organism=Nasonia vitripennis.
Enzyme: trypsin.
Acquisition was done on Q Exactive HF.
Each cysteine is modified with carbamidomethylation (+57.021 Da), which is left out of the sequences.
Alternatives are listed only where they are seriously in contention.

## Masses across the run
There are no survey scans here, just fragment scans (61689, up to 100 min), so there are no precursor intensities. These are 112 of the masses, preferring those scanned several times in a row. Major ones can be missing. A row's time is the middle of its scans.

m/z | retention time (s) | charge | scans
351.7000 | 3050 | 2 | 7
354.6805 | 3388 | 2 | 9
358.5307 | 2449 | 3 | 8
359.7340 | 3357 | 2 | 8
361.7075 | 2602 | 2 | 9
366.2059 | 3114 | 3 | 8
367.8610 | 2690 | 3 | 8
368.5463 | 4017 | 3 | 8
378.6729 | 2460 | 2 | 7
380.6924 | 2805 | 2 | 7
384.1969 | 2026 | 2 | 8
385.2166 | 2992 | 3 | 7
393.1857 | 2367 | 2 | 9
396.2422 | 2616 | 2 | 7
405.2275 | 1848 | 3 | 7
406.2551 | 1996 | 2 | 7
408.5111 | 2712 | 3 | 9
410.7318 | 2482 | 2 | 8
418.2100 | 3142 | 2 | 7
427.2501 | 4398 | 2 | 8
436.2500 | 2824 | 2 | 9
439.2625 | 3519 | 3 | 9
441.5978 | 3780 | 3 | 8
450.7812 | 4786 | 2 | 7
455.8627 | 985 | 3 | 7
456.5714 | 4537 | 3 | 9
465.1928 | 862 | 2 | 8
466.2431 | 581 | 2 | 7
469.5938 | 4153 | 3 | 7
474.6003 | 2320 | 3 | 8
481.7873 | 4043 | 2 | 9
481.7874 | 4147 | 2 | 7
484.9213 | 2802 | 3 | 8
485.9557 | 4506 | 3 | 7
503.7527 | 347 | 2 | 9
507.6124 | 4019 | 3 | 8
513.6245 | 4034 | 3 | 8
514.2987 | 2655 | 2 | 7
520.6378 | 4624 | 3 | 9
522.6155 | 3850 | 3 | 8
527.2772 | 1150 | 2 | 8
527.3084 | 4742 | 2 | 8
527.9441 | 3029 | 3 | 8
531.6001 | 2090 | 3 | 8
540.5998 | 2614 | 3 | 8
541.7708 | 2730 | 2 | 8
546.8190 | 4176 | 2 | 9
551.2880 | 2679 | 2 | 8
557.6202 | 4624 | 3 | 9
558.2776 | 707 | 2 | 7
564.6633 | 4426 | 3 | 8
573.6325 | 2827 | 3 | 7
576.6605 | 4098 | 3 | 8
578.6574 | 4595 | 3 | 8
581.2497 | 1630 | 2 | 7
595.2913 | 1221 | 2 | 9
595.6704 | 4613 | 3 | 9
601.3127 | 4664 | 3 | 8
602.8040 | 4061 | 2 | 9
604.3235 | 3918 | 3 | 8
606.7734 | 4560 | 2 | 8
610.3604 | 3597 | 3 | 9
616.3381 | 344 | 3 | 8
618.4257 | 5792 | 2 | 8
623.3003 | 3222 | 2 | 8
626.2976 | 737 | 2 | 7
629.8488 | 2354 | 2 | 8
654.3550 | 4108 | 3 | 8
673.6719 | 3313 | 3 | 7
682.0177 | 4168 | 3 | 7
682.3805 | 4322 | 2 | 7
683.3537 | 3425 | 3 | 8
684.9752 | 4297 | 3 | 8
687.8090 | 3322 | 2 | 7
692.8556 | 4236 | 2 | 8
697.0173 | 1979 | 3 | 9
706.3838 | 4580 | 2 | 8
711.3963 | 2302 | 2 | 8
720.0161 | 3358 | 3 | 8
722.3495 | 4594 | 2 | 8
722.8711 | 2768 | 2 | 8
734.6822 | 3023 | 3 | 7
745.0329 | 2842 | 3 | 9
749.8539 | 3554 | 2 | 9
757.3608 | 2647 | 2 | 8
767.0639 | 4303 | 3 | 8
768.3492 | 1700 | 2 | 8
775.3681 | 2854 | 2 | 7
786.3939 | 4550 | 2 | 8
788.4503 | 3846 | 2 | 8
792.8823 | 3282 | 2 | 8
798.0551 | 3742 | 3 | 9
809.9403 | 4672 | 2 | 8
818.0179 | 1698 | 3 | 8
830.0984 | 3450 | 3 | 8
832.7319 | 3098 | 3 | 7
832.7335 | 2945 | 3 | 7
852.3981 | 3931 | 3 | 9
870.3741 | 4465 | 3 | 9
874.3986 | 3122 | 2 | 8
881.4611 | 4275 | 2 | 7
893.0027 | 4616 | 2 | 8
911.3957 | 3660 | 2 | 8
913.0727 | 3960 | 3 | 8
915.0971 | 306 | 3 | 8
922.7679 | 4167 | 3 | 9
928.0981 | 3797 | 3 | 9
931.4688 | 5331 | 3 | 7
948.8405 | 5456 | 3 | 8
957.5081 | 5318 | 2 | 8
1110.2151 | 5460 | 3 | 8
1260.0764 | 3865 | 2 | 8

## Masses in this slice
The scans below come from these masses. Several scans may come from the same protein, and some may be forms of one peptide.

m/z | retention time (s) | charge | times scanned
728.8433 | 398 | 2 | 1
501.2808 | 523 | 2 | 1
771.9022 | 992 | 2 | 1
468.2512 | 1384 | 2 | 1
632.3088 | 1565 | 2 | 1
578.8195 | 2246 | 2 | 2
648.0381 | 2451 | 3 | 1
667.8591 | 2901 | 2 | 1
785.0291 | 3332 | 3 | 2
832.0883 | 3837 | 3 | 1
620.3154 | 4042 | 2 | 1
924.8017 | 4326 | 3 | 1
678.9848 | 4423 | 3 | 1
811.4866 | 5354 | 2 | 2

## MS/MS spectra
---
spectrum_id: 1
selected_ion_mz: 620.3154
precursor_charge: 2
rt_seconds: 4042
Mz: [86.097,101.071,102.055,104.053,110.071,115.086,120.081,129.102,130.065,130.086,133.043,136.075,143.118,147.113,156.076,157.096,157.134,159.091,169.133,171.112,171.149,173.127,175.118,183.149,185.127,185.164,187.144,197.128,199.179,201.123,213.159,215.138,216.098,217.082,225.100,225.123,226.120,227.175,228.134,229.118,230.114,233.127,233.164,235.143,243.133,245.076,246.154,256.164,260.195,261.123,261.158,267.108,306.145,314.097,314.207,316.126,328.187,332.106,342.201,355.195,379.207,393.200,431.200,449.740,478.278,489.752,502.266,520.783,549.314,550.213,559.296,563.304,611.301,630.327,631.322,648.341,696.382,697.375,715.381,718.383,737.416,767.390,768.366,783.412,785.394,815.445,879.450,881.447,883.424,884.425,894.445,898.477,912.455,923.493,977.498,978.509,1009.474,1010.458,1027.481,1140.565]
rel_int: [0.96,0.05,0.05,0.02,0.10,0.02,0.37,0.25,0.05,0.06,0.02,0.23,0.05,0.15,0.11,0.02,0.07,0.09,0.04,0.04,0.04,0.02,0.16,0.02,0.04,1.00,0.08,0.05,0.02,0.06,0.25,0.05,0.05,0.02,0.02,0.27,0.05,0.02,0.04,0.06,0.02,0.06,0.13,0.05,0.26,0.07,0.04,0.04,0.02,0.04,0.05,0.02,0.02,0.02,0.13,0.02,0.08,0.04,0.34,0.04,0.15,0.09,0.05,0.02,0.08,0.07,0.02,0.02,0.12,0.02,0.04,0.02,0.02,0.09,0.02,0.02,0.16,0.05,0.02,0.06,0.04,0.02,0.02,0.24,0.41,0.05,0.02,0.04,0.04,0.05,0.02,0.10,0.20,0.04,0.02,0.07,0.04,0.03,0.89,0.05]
Peaks accounted for: y_1 +R (175.118), y_3 +GF (379.207), y_4 +V (478.278), y_5 +A (549.314), y_6 +F (696.382), y_7 +S (783.412), y_8 +E (912.455), y_9 +D (1027.481), y_10 +I (1140.565), b_2 +VI (213.159), b_3 +D (328.187), y_8-H2O (894.445), y_9-H2O (1009.474), y_9-NH3 (1010.458), a_2 (185.164), int(VG-CO) (129.102), int(AV-CO) (143.118), int(VG) (157.096), int(AV) (171.112), int(ID-CO) (201.123), int(ES) (217.082), int(AVG) (228.134), int(ID) (229.118), int(DE) (245.076), int(SFA) (306.145), int(DES-H2O) (314.097), int(DES) (332.106), Imm-L/I (86.097), Imm-E (102.055), Imm-F (120.081)
Ranking:
#1 VIDESFAVGFR 90%
From: NADP-dependent oxidoreductase domain-containing protein (100121124, A0A7M7H2X1)

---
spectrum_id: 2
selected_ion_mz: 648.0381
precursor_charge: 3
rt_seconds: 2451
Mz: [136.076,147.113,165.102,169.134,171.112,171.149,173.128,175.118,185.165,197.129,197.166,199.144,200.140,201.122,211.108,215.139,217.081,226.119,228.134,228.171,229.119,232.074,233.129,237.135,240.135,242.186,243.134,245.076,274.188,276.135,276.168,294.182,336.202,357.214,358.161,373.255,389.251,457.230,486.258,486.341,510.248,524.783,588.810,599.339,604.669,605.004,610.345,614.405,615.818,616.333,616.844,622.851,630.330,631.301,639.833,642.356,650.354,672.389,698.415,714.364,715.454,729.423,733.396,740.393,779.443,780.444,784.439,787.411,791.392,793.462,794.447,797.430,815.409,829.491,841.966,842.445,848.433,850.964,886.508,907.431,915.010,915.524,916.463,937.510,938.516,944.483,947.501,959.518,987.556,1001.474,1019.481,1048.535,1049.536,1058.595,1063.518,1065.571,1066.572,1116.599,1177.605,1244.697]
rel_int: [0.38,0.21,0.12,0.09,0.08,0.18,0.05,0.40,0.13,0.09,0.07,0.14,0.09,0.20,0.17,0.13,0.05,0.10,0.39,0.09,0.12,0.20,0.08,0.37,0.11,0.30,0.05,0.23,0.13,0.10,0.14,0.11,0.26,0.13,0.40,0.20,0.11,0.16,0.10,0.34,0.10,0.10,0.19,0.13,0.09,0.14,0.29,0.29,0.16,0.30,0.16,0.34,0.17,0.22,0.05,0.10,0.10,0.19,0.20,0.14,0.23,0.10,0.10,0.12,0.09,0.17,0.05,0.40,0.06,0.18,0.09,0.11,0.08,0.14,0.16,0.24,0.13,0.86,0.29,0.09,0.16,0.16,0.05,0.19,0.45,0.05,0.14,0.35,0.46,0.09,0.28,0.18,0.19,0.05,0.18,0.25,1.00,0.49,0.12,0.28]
Peaks accounted for: y_1 +R (175.118), y_2 +V (274.188), y_3 +V (373.255), y_4 +L (486.341), y_5 +Q (614.405), y_6 +T (715.454), y_7 +N (829.491), y_8 +G (886.508), y_9 +T (987.556), y_10 +E (1116.599), y_11 +K (1244.697), y_11^2 (622.851), y_12^2 +V (672.389), y_14^2 +EL (793.462), y_15^2 +D (850.964), y_16^2 +K (915.010), y_16^3 (610.345), b_2 +LK (242.186), b_3 +D (357.214), b_4 +E (486.258), b_5 +L (599.339), b_6 +V (698.415), y_14-H2O^2 (784.439), y_15-H2O^2 (841.966), y_15-NH3^2 (842.445), b_8-NH3 (938.516), parent-NH3^3 (642.356), int(DEL) (358.161), int(DELV) (457.230)
Ranking:
#1 LKDELVKETGNTQLVVR 99%
From: Retinol dehydrogenase 14 (100123849, A0A7M7TDV8)
Likely interfering peptide: VQQSANYLITR, 2+, precursor 646.85. Ions: b_2 (228.134), y_2 (276.168), y_3 (389.251), y_6 (779.443), y_8 (937.510), y_9 (1065.571)

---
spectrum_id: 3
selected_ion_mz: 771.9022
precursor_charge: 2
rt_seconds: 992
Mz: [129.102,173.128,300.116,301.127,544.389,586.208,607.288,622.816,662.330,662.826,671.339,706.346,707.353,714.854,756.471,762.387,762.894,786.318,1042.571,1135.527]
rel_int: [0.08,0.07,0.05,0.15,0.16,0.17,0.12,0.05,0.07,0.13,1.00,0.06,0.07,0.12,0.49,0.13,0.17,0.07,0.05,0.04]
Peaks accounted for: y_4 (544.389), y_6 +PD (756.471), y_9 +NGD (1042.571), y_11^2 +SD (622.816), y_12^2 +P (671.339), y_13^2 +S (714.854), b_8 (786.318), y_1-H2O (129.102), y_12-H2O^2 (662.330), y_12-NH3^2 (662.826), y_13-NH3^2 (706.346), a_2 (173.128), parent-H2O^2 (762.387), parent-NH3^2 (762.894), int(PSD) (300.116), int(PSDNGD) (586.208)
Ranking:
#1 LSPSDNGDPDKIRK via the M+1 peak 90%
From: NADP-dependent oxidoreductase domain-containing protein (100121124, A0A7M7H2X1)

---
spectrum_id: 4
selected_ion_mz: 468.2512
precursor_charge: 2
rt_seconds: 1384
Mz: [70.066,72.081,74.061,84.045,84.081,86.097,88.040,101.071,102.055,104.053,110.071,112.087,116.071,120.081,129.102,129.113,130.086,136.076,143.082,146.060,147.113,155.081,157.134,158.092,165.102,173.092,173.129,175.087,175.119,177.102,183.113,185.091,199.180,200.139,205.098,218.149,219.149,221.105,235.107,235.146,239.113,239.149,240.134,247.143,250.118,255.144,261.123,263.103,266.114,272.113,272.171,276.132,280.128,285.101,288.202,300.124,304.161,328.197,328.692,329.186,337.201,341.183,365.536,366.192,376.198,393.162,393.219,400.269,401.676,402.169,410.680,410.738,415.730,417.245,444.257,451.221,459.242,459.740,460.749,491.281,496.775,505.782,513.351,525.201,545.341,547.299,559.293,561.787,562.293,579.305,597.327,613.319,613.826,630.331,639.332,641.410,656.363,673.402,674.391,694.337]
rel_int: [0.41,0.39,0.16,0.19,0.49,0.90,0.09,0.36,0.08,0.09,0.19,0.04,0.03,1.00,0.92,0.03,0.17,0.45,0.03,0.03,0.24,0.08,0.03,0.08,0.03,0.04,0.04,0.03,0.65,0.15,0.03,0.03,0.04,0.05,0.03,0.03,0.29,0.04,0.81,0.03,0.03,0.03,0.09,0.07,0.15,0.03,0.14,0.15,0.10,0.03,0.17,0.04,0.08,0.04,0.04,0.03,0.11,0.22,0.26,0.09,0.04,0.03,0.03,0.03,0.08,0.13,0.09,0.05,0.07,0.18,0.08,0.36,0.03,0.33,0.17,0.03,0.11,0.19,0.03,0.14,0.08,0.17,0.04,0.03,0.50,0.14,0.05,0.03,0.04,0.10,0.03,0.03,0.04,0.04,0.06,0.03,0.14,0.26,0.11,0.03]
Peaks accounted for: y_1 +R (175.119), y_2 +E (304.161), y_3 +L (417.245), y_4 +K (545.341), y_5 +Q (673.402), y_5^2 (337.201), y_6^2 +F (410.738), b_2 +DF (263.103), y_1-NH3 (158.092), y_5-H2O^2 (328.197), y_5-NH3^2 (328.692), a_1 (88.040), a_2 (235.107), parent-H2O^2 (459.242), parent-NH3^2 (459.740), int(FQ) (276.132), Imm-E-H2O (84.045), Imm-K-NH3 (84.081), Imm-L/I (86.097), Imm-Q (101.071), Imm-E (102.055), Imm-R-NH3 (112.087), Imm-F (120.081), Imm-R (129.113)
Ranking:
#1 DFQKLER 99%
From: calcium/calmodulin-dependent protein kinase (A0A7M7H7U1)

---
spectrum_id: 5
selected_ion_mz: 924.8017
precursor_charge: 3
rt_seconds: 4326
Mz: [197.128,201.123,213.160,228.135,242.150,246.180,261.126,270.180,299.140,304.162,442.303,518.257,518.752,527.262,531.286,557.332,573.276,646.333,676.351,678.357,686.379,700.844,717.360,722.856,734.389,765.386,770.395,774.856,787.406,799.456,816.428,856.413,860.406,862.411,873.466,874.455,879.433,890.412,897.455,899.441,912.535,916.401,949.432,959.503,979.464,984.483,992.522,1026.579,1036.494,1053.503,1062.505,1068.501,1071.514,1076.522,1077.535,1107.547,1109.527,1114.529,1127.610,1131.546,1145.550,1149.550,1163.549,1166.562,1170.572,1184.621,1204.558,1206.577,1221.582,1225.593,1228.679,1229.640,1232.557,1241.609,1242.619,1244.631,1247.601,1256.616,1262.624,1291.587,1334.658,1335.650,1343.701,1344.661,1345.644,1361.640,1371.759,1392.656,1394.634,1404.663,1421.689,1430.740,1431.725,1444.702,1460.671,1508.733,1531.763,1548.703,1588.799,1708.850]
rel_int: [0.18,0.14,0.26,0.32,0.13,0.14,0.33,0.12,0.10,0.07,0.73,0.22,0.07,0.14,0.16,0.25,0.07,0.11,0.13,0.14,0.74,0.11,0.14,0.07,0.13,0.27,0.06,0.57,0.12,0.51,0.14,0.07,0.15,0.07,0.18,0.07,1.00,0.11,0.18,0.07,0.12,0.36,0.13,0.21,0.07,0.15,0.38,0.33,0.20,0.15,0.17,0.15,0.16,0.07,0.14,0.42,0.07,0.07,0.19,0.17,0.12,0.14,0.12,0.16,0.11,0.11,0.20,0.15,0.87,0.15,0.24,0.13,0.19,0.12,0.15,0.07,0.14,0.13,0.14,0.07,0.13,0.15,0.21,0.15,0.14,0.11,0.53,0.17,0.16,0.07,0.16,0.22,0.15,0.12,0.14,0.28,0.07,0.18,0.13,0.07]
Peaks accounted for: y_2 +VK (246.180), y_4 +PV (442.303), y_5 +D (557.332), y_6 +E (686.379), y_7 +L (799.456), y_8 +L (912.535), y_9 +N (1026.579), y_10 +T (1127.610), y_11 +T (1228.679), y_12 +D (1343.701), y_13 +S (1430.740), y_14 +T (1531.763), y_15 +G (1588.799), b_7 (734.389), b_8 +Y (897.455), b_9 +S (984.483), b_10 +S (1071.514), b_11 +L (1184.621), b_12 +G (1241.609), b_6-NH3 (646.333), b_7-NH3 (717.360), b_8-H2O (879.433), b_10-H2O (1053.503), b_10-H2O^2 (527.262), b_12 M+1 (1242.619)
Ranking:
#1 QGIHVQAYSSLGTSDTTNLLEDPVVK 90%
From: NADP-dependent oxidoreductase domain-containing protein (100121124, A0A7M7H2X1)

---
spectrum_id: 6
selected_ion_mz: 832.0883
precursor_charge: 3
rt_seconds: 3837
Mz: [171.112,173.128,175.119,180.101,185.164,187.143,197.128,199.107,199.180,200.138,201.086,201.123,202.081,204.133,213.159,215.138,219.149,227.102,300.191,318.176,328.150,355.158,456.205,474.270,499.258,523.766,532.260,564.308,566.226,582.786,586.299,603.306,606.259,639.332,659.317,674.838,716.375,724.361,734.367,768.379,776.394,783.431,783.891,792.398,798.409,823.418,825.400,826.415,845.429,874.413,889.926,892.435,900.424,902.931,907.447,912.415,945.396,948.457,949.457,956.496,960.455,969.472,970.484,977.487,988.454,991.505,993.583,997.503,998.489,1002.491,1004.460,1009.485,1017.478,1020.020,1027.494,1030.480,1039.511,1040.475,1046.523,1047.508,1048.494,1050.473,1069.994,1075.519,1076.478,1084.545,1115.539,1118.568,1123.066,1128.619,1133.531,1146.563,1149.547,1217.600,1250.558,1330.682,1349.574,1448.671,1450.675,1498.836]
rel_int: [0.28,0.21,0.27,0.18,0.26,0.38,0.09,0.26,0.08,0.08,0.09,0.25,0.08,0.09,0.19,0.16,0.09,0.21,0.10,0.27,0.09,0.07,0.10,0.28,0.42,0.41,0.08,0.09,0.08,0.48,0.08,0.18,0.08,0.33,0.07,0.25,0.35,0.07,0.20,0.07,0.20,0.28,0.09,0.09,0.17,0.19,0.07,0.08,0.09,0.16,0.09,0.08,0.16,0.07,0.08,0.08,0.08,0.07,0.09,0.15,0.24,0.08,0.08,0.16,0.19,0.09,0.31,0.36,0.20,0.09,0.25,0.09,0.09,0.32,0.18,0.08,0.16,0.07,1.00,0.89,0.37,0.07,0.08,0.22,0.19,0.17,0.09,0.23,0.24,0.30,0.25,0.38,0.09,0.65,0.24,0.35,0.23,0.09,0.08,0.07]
Peaks accounted for: y_2 +GK (204.133), y_3 +N (318.176), y_5 +GV (474.270), y_6 +E (603.306), y_8 +EL (845.429), y_9 +D (960.455), y_10 +S (1047.508), y_11 +V (1146.563), y_12 +A (1217.600), y_13 +L (1330.682), y_14^2 +H (734.367), y_19^2 (991.505), y_20^2 +G (1020.020), b_2 +TP (199.107), b_3 +E (328.150), b_4 +Q (456.205), b_10 (1027.494), b_11^2 +H (582.786), b_12^2 +L (639.332), b_13^2 +A (674.838), b_16^2 +VSD (825.400), b_17^2 +E (889.926), b_20^2 +LEG (1039.511), y_10-NH3 (1030.480), y_21-NH3^2 (1075.519), b_10-H2O (1009.485), b_19-NH3^2 (1002.491), a_2 (171.112), parent-NH3^3 (826.415), int(PEQ) (355.158)
Ranking:
#1 TPEQGAQTTIHLAVSDELEGVNGK 99%
From: Retinol dehydrogenase 14 (100123849, A0A7M7TDV8)

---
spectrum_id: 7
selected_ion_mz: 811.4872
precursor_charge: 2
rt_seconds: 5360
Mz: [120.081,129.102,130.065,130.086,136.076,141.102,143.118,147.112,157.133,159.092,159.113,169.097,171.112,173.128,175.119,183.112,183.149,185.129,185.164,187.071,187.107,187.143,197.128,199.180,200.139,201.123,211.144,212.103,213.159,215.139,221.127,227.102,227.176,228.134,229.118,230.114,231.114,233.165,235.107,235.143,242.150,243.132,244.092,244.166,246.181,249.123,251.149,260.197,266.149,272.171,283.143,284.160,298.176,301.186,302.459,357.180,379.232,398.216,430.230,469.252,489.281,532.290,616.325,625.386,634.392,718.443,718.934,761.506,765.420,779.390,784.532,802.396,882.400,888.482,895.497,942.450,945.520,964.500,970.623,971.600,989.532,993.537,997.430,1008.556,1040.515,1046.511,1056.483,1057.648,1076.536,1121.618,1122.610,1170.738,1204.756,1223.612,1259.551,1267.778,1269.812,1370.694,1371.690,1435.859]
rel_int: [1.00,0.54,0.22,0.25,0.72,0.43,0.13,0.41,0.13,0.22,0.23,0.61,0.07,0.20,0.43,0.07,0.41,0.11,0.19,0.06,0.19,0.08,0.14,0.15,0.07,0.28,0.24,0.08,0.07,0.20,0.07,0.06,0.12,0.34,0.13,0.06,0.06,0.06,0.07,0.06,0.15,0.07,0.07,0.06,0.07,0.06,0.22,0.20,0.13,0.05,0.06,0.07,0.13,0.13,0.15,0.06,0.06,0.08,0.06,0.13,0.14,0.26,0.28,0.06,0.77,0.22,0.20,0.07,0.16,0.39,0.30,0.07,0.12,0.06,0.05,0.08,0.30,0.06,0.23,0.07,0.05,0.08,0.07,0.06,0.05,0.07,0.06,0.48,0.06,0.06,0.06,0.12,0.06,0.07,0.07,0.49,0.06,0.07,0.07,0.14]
Peaks accounted for: y_1 +K (147.112), y_2 +I (260.197), y_7 (784.532), y_8 +W (970.623), y_9 +S (1057.648), y_10 +L (1170.738), y_11 +P (1267.778), y_11^2 (634.392), y_13 +PA (1435.859), y_13^2 (718.443), b_2 +SV (187.107), b_3 +P (284.160), b_10 (1008.556), y_1-H2O (129.102), y_1-NH3 (130.086), y_11-H2O^2 (625.386), b_2-H2O (169.097), b_3-H2O (266.149), a_2 (159.113), int(PLS) (298.176), int(PAPL) (379.232), Imm-W (159.092)
Ranking:
#1 SVPAPLSWGLQLIIK 99%
From: Retinol dehydrogenase 14 (100123849, A0A7M7TDV8)

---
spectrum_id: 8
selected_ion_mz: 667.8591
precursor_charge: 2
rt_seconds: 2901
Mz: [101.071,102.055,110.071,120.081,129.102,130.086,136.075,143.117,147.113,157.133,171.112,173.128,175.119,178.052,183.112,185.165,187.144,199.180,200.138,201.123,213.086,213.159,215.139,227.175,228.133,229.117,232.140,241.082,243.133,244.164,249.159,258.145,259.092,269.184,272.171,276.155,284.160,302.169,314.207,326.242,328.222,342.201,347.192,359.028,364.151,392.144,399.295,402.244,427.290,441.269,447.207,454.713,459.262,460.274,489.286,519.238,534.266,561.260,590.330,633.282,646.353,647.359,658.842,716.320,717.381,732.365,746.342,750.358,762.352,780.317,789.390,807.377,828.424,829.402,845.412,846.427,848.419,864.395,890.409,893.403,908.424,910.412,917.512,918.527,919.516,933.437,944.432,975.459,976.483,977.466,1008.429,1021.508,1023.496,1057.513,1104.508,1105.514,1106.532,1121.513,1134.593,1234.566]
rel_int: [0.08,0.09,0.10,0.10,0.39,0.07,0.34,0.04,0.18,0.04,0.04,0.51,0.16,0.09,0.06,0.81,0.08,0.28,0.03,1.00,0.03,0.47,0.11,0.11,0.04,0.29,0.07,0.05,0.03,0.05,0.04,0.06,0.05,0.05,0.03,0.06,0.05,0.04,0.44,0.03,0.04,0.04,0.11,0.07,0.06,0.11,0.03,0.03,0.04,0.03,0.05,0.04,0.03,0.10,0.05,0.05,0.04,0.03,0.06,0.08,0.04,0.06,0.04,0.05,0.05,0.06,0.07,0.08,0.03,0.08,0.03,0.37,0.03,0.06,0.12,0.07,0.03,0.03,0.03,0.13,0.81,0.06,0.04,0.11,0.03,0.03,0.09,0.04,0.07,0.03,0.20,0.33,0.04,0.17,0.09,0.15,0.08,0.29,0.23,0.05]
Peaks accounted for: y_1 +R (175.119), y_2 +G (232.140), y_4 +GI (402.244), y_6 +TS (590.330), y_7 +C (750.358), y_8 +G (807.377), y_9 +T (908.424), y_9^2 (454.713), y_10 +I (1021.508), y_11 +L (1134.593), b_2 +TV (201.123), b_3 +L (314.207), b_4 +I (427.290), y_9-H2O (890.409), b_2-H2O (183.112), b_8-H2O (828.424), a_2 (173.128), a_4 (399.295), int(GIG) (228.133), int(SGI) (258.145), int(LIT) (328.222)
Ranking:
#1 TVLITGCTSGIGR 99%
From: Retinol dehydrogenase 14 (100123849, A0A7M7TDV8)
Likely interfering peptide: VILDLM[Oxidation]NNEEK, 2+, precursor 667.34. Ions: y_1 (147.113), b_2 (213.159), y_2 (276.155), b_3 (326.242), b_4 (441.269), y_4 (519.238), y_5 (633.282), y_6 (780.317), y_7 (893.403), y_8 (1008.429), y_9 (1121.513)

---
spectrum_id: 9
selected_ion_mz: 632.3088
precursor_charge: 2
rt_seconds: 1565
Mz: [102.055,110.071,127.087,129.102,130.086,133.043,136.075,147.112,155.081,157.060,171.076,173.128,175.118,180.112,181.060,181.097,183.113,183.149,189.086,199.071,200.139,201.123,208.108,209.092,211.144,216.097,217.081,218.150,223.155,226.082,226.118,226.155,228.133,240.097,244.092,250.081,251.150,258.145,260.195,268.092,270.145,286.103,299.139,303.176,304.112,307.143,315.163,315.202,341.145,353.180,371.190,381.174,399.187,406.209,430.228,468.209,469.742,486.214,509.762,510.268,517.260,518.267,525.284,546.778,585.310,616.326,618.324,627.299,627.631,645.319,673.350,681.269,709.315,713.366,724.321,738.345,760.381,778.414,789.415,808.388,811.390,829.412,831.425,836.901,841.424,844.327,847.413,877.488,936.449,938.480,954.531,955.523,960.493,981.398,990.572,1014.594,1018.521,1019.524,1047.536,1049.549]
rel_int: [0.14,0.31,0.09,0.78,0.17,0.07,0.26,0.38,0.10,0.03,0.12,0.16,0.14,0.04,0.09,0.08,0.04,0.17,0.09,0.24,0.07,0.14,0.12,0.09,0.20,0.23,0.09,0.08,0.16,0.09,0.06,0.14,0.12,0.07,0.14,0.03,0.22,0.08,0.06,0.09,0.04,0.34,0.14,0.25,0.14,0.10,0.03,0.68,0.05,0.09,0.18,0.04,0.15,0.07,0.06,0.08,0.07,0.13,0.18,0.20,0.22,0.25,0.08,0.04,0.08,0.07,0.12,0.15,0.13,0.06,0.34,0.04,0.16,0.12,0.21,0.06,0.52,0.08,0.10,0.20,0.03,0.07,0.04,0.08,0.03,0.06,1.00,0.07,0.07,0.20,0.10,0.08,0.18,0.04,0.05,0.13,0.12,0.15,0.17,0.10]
Peaks accounted for: y_1 +K (147.112), y_2 +A (218.150), y_3 +P (315.202), y_4 +D (430.228), y_5 +S (517.260), y_6 +V (616.326), y_7 +G (673.350), y_8 +S (760.381), y_9 +S (847.413), y_10 +L (960.493), y_11 +S (1047.536), b_2 +ES (217.081), b_3 +S (304.112), y_1-H2O (129.102), y_1-NH3 (130.086), y_2-H2O (200.139), y_2-NH3 (201.123), b_2-H2O (199.071), b_3-H2O (286.103), b_4-H2O (399.187), b_5-H2O (486.214), a_1 (102.055), a_2 (189.086)
Ranking:
#1 ESSLSSGVSDPAK 99%
From: Retinol dehydrogenase 14 (100123849, A0A7M7TDV8)

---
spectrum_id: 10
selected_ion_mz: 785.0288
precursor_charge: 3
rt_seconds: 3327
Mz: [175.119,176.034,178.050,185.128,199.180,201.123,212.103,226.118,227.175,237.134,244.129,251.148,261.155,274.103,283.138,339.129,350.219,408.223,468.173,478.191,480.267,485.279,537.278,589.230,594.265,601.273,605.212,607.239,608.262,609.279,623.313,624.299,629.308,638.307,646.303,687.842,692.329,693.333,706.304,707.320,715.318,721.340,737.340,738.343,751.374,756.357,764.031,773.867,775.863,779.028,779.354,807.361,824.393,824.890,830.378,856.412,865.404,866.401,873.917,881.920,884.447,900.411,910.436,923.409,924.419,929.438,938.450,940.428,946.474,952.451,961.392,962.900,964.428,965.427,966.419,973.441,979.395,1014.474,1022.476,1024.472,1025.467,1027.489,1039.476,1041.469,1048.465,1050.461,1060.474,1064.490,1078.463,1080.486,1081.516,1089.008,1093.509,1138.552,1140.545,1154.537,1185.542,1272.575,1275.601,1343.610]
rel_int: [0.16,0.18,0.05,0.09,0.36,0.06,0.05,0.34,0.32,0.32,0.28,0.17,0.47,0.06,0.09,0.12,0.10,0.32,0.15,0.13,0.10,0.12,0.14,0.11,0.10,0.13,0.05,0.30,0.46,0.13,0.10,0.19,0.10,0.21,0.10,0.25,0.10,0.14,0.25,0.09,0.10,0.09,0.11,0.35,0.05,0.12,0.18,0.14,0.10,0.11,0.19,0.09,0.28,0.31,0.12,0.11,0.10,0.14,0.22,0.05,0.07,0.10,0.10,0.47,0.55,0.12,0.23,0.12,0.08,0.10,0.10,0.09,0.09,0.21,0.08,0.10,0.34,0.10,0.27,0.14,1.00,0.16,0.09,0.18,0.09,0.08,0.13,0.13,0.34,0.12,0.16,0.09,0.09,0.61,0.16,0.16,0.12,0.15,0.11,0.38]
Peaks accounted for: none made
Ranking: unidentified

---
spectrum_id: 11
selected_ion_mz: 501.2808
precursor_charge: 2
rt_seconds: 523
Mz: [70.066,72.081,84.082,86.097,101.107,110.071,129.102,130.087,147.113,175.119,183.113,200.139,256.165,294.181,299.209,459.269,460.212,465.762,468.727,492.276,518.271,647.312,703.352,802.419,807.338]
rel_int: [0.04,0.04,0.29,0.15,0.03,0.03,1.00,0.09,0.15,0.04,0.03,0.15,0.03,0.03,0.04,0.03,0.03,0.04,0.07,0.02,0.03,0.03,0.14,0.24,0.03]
Peaks accounted for: y_1 +K (147.113), y_2 +F (294.181), y_6 (703.352), y_7 +V (802.419), y_8^2 +K (465.762), b_2 +AK (200.139), b_3 +V (299.209), y_1-H2O (129.102), y_1-NH3 (130.087), b_2-NH3 (183.113), parent-H2O^2 (492.276), Imm-V (72.081), Imm-K-NH3 (84.082), Imm-K (101.107), Imm-H (110.071)
Ranking:
#1 AKVNTGHFK 99%
From: mRNA-decapping enzyme C-terminal domain-containing protein (100116777, A0A7M7QXZ6)

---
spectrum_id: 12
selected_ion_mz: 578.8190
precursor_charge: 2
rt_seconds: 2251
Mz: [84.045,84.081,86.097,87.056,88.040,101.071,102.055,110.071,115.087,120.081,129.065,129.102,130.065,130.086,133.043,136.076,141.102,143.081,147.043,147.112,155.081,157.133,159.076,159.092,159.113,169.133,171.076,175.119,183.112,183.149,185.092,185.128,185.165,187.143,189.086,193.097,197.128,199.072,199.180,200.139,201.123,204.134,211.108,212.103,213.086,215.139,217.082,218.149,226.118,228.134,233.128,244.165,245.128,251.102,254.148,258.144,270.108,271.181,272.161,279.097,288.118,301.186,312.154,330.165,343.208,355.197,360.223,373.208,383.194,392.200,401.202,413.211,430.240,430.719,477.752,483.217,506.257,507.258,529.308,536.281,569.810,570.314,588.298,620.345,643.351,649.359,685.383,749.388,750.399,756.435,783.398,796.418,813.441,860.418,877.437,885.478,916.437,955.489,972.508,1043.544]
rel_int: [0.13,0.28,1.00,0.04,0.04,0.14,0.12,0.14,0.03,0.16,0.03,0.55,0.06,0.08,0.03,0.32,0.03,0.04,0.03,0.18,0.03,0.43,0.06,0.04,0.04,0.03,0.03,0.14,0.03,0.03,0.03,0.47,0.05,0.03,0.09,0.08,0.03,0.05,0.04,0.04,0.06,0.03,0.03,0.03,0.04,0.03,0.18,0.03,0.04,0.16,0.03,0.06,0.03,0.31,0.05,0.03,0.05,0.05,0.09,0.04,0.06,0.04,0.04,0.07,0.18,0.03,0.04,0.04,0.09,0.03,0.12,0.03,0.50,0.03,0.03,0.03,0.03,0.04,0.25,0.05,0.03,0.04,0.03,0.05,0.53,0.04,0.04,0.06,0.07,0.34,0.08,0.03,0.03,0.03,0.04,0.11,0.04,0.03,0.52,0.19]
Peaks accounted for: y_1 +R (175.119), y_3 +PA (343.208), y_4 +S (430.240), y_5 +V (529.308), y_6 +N (643.351), y_7 +L (756.435), y_8 +E (885.478), y_9 +S (972.508), y_10 +A (1043.544), b_2 +IA (185.128), b_3 +S (272.161), b_4 +E (401.202), y_4-NH3 (413.211), y_9-NH3 (955.489), y_9-H2O^2 (477.752), b_3-H2O (254.148), b_4-H2O (383.194), b_8-H2O (796.418), a_2 (157.133), a_3 (244.165), a_4 (373.208), parent-H2O^2 (569.810), int(AS) (159.076), int(SP) (185.092), int(SE-CO) (189.086), int(SE-H2O) (199.072), int(LN-CO) (200.139), int(SE) (217.082), int(LN) (228.134), int(ASE-H2O) (270.108), int(ASE) (288.118), int(SEL-H2O) (312.154), int(SEL) (330.165), int(VSPA) (355.197), Imm-E-H2O (84.045), Imm-L/I (86.097), Imm-N (87.056), Imm-E (102.055), parent-H2O^2 M+1 (570.314)
Ranking:
#1 IASELNVSPAR 99%
From: NADP-dependent oxidoreductase domain-containing protein (100121124, A0A7M7H2X1)

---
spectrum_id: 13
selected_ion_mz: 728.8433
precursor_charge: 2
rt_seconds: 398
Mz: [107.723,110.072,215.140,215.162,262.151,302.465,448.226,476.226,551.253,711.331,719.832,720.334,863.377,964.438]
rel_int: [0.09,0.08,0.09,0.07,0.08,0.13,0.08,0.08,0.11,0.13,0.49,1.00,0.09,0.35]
Peaks accounted for: y_2 +SR (262.151), y_7 (863.377), y_8 +T (964.438), y_9^2 +H (551.253), b_5-NH3 (476.226), parent-H2O^2 (719.832), parent-NH3^2 (720.334), Imm-H (110.072)
Ranking:
#1 QGVAHTQQSEESR 90%
From: calcium/calmodulin-dependent protein kinase (A0A7M7H7U1)

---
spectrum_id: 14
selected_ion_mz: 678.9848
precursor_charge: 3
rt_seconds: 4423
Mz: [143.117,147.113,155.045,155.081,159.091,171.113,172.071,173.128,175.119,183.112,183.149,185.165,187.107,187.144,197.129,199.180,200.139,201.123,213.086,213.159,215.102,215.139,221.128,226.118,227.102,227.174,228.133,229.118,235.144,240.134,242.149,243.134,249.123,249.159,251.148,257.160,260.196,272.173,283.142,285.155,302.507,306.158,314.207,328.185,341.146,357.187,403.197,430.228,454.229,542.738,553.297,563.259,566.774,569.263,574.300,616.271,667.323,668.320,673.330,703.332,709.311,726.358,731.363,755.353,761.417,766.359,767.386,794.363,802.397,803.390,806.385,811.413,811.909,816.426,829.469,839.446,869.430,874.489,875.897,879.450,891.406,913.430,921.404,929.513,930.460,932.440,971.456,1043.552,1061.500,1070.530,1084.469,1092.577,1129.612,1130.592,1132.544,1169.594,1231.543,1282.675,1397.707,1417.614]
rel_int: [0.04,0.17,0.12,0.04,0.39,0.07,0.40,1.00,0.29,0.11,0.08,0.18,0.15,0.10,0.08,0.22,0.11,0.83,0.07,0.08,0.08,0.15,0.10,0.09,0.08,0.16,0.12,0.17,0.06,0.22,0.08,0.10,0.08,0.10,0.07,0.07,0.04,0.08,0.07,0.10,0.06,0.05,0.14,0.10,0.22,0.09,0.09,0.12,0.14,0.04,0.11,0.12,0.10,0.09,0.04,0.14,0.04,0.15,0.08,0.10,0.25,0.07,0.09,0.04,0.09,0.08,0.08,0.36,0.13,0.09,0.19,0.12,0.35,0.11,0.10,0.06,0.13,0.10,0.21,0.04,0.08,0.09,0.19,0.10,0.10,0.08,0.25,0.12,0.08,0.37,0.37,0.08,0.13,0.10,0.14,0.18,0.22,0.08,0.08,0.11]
Peaks accounted for: y_1 +R (175.119), y_4 +ECV (563.259), y_6 +KD (806.385), y_7 +D (921.404), y_8 +Y (1084.469), y_8^2 (542.738), y_9 +F (1231.543), y_9^2 (616.271), y_10 +W (1417.614), y_10^2 (709.311), y_12^2 +GI (794.363), y_13^2 +Y (875.897), y_14^2 +I (932.440), b_2 +GN (172.071), b_3 +I (285.155), b_2-NH3 (155.045), a_3 (257.160), Imm-W (159.091)
Ranking:
#1 GNIYGIWFYDKDECVR 99%
From: mRNA-decapping enzyme C-terminal domain-containing protein (100116777, A0A7M7QXZ6)
Likely interfering peptide: SLVDPGADLVVCDEGHLLK, 3+, precursor 679.68. Ions: y_1 (147.113), b_2 (201.123), y_2 (260.196), b_8 (755.353), y_8 (971.456), y_9 (1070.530), y_10 (1169.594), y_11 (1282.675), y_12 (1397.707)

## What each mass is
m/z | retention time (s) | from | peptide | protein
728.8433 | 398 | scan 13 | QGVAHTQQSEESR | calcium/calmodulin-dependent protein kinase (A0A7M7H7U1)
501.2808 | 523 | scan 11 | AKVNTGHFK | mRNA-decapping enzyme C-terminal domain-containing protein (A0A7M7QXZ6)
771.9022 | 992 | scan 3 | LSPSDNGDPDKIRK via the M+1 peak | NADP-dependent oxidoreductase domain-containing protein (A0A7M7H2X1)
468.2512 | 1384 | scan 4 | DFQKLER | calcium/calmodulin-dependent protein kinase (A0A7M7H7U1)
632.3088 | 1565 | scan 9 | ESSLSSGVSDPAK | Retinol dehydrogenase 14 (A0A7M7TDV8)
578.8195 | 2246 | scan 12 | IASELNVSPAR | NADP-dependent oxidoreductase domain-containing protein (A0A7M7H2X1)
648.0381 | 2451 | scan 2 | LKDELVKETGNTQLVVR | Retinol dehydrogenase 14 (A0A7M7TDV8)
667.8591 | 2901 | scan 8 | TVLITGCTSGIGR | Retinol dehydrogenase 14 (A0A7M7TDV8)
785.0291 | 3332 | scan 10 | unknown | -
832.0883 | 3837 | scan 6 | TPEQGAQTTIHLAVSDELEGVNGK | Retinol dehydrogenase 14 (A0A7M7TDV8)
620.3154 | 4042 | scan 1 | VIDESFAVGFR | NADP-dependent oxidoreductase domain-containing protein (A0A7M7H2X1)
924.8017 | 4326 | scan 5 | QGIHVQAYSSLGTSDTTNLLEDPVVK | NADP-dependent oxidoreductase domain-containing protein (A0A7M7H2X1)
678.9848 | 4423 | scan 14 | GNIYGIWFYDKDECVR | mRNA-decapping enzyme C-terminal domain-containing protein (A0A7M7QXZ6)
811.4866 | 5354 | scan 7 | SVPAPLSWGLQLIIK | Retinol dehydrogenase 14 (A0A7M7TDV8)

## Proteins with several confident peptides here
- Scans 1, 3, 5 and 12: 4 peptides of NADP-dependent oxidoreductase domain-containing protein (100121124, A0A7M7H2X1). These scans cover residues 35-45, 83-96, 198-223 and 225-235 of its 292 residues.
- Scans 2, 6, 7, 8 and 9: 5 peptides of Retinol dehydrogenase 14 (100123849, A0A7M7TDV8). These scans cover residues 67-79, 105-121, 266-280, 285-308 and 315-327 of its 348 residues.
- Scans 4 and 13: 2 peptides of calcium/calmodulin-dependent protein kinase (A0A7M7H7U1). These scans cover residues 54-60 and 489-501 of its 530 residues.
- Scans 11 and 14: 2 peptides of mRNA-decapping enzyme C-terminal domain-containing protein (100116777, A0A7M7QXZ6). These scans cover residues 101-116 and 215-223 of its 487 residues.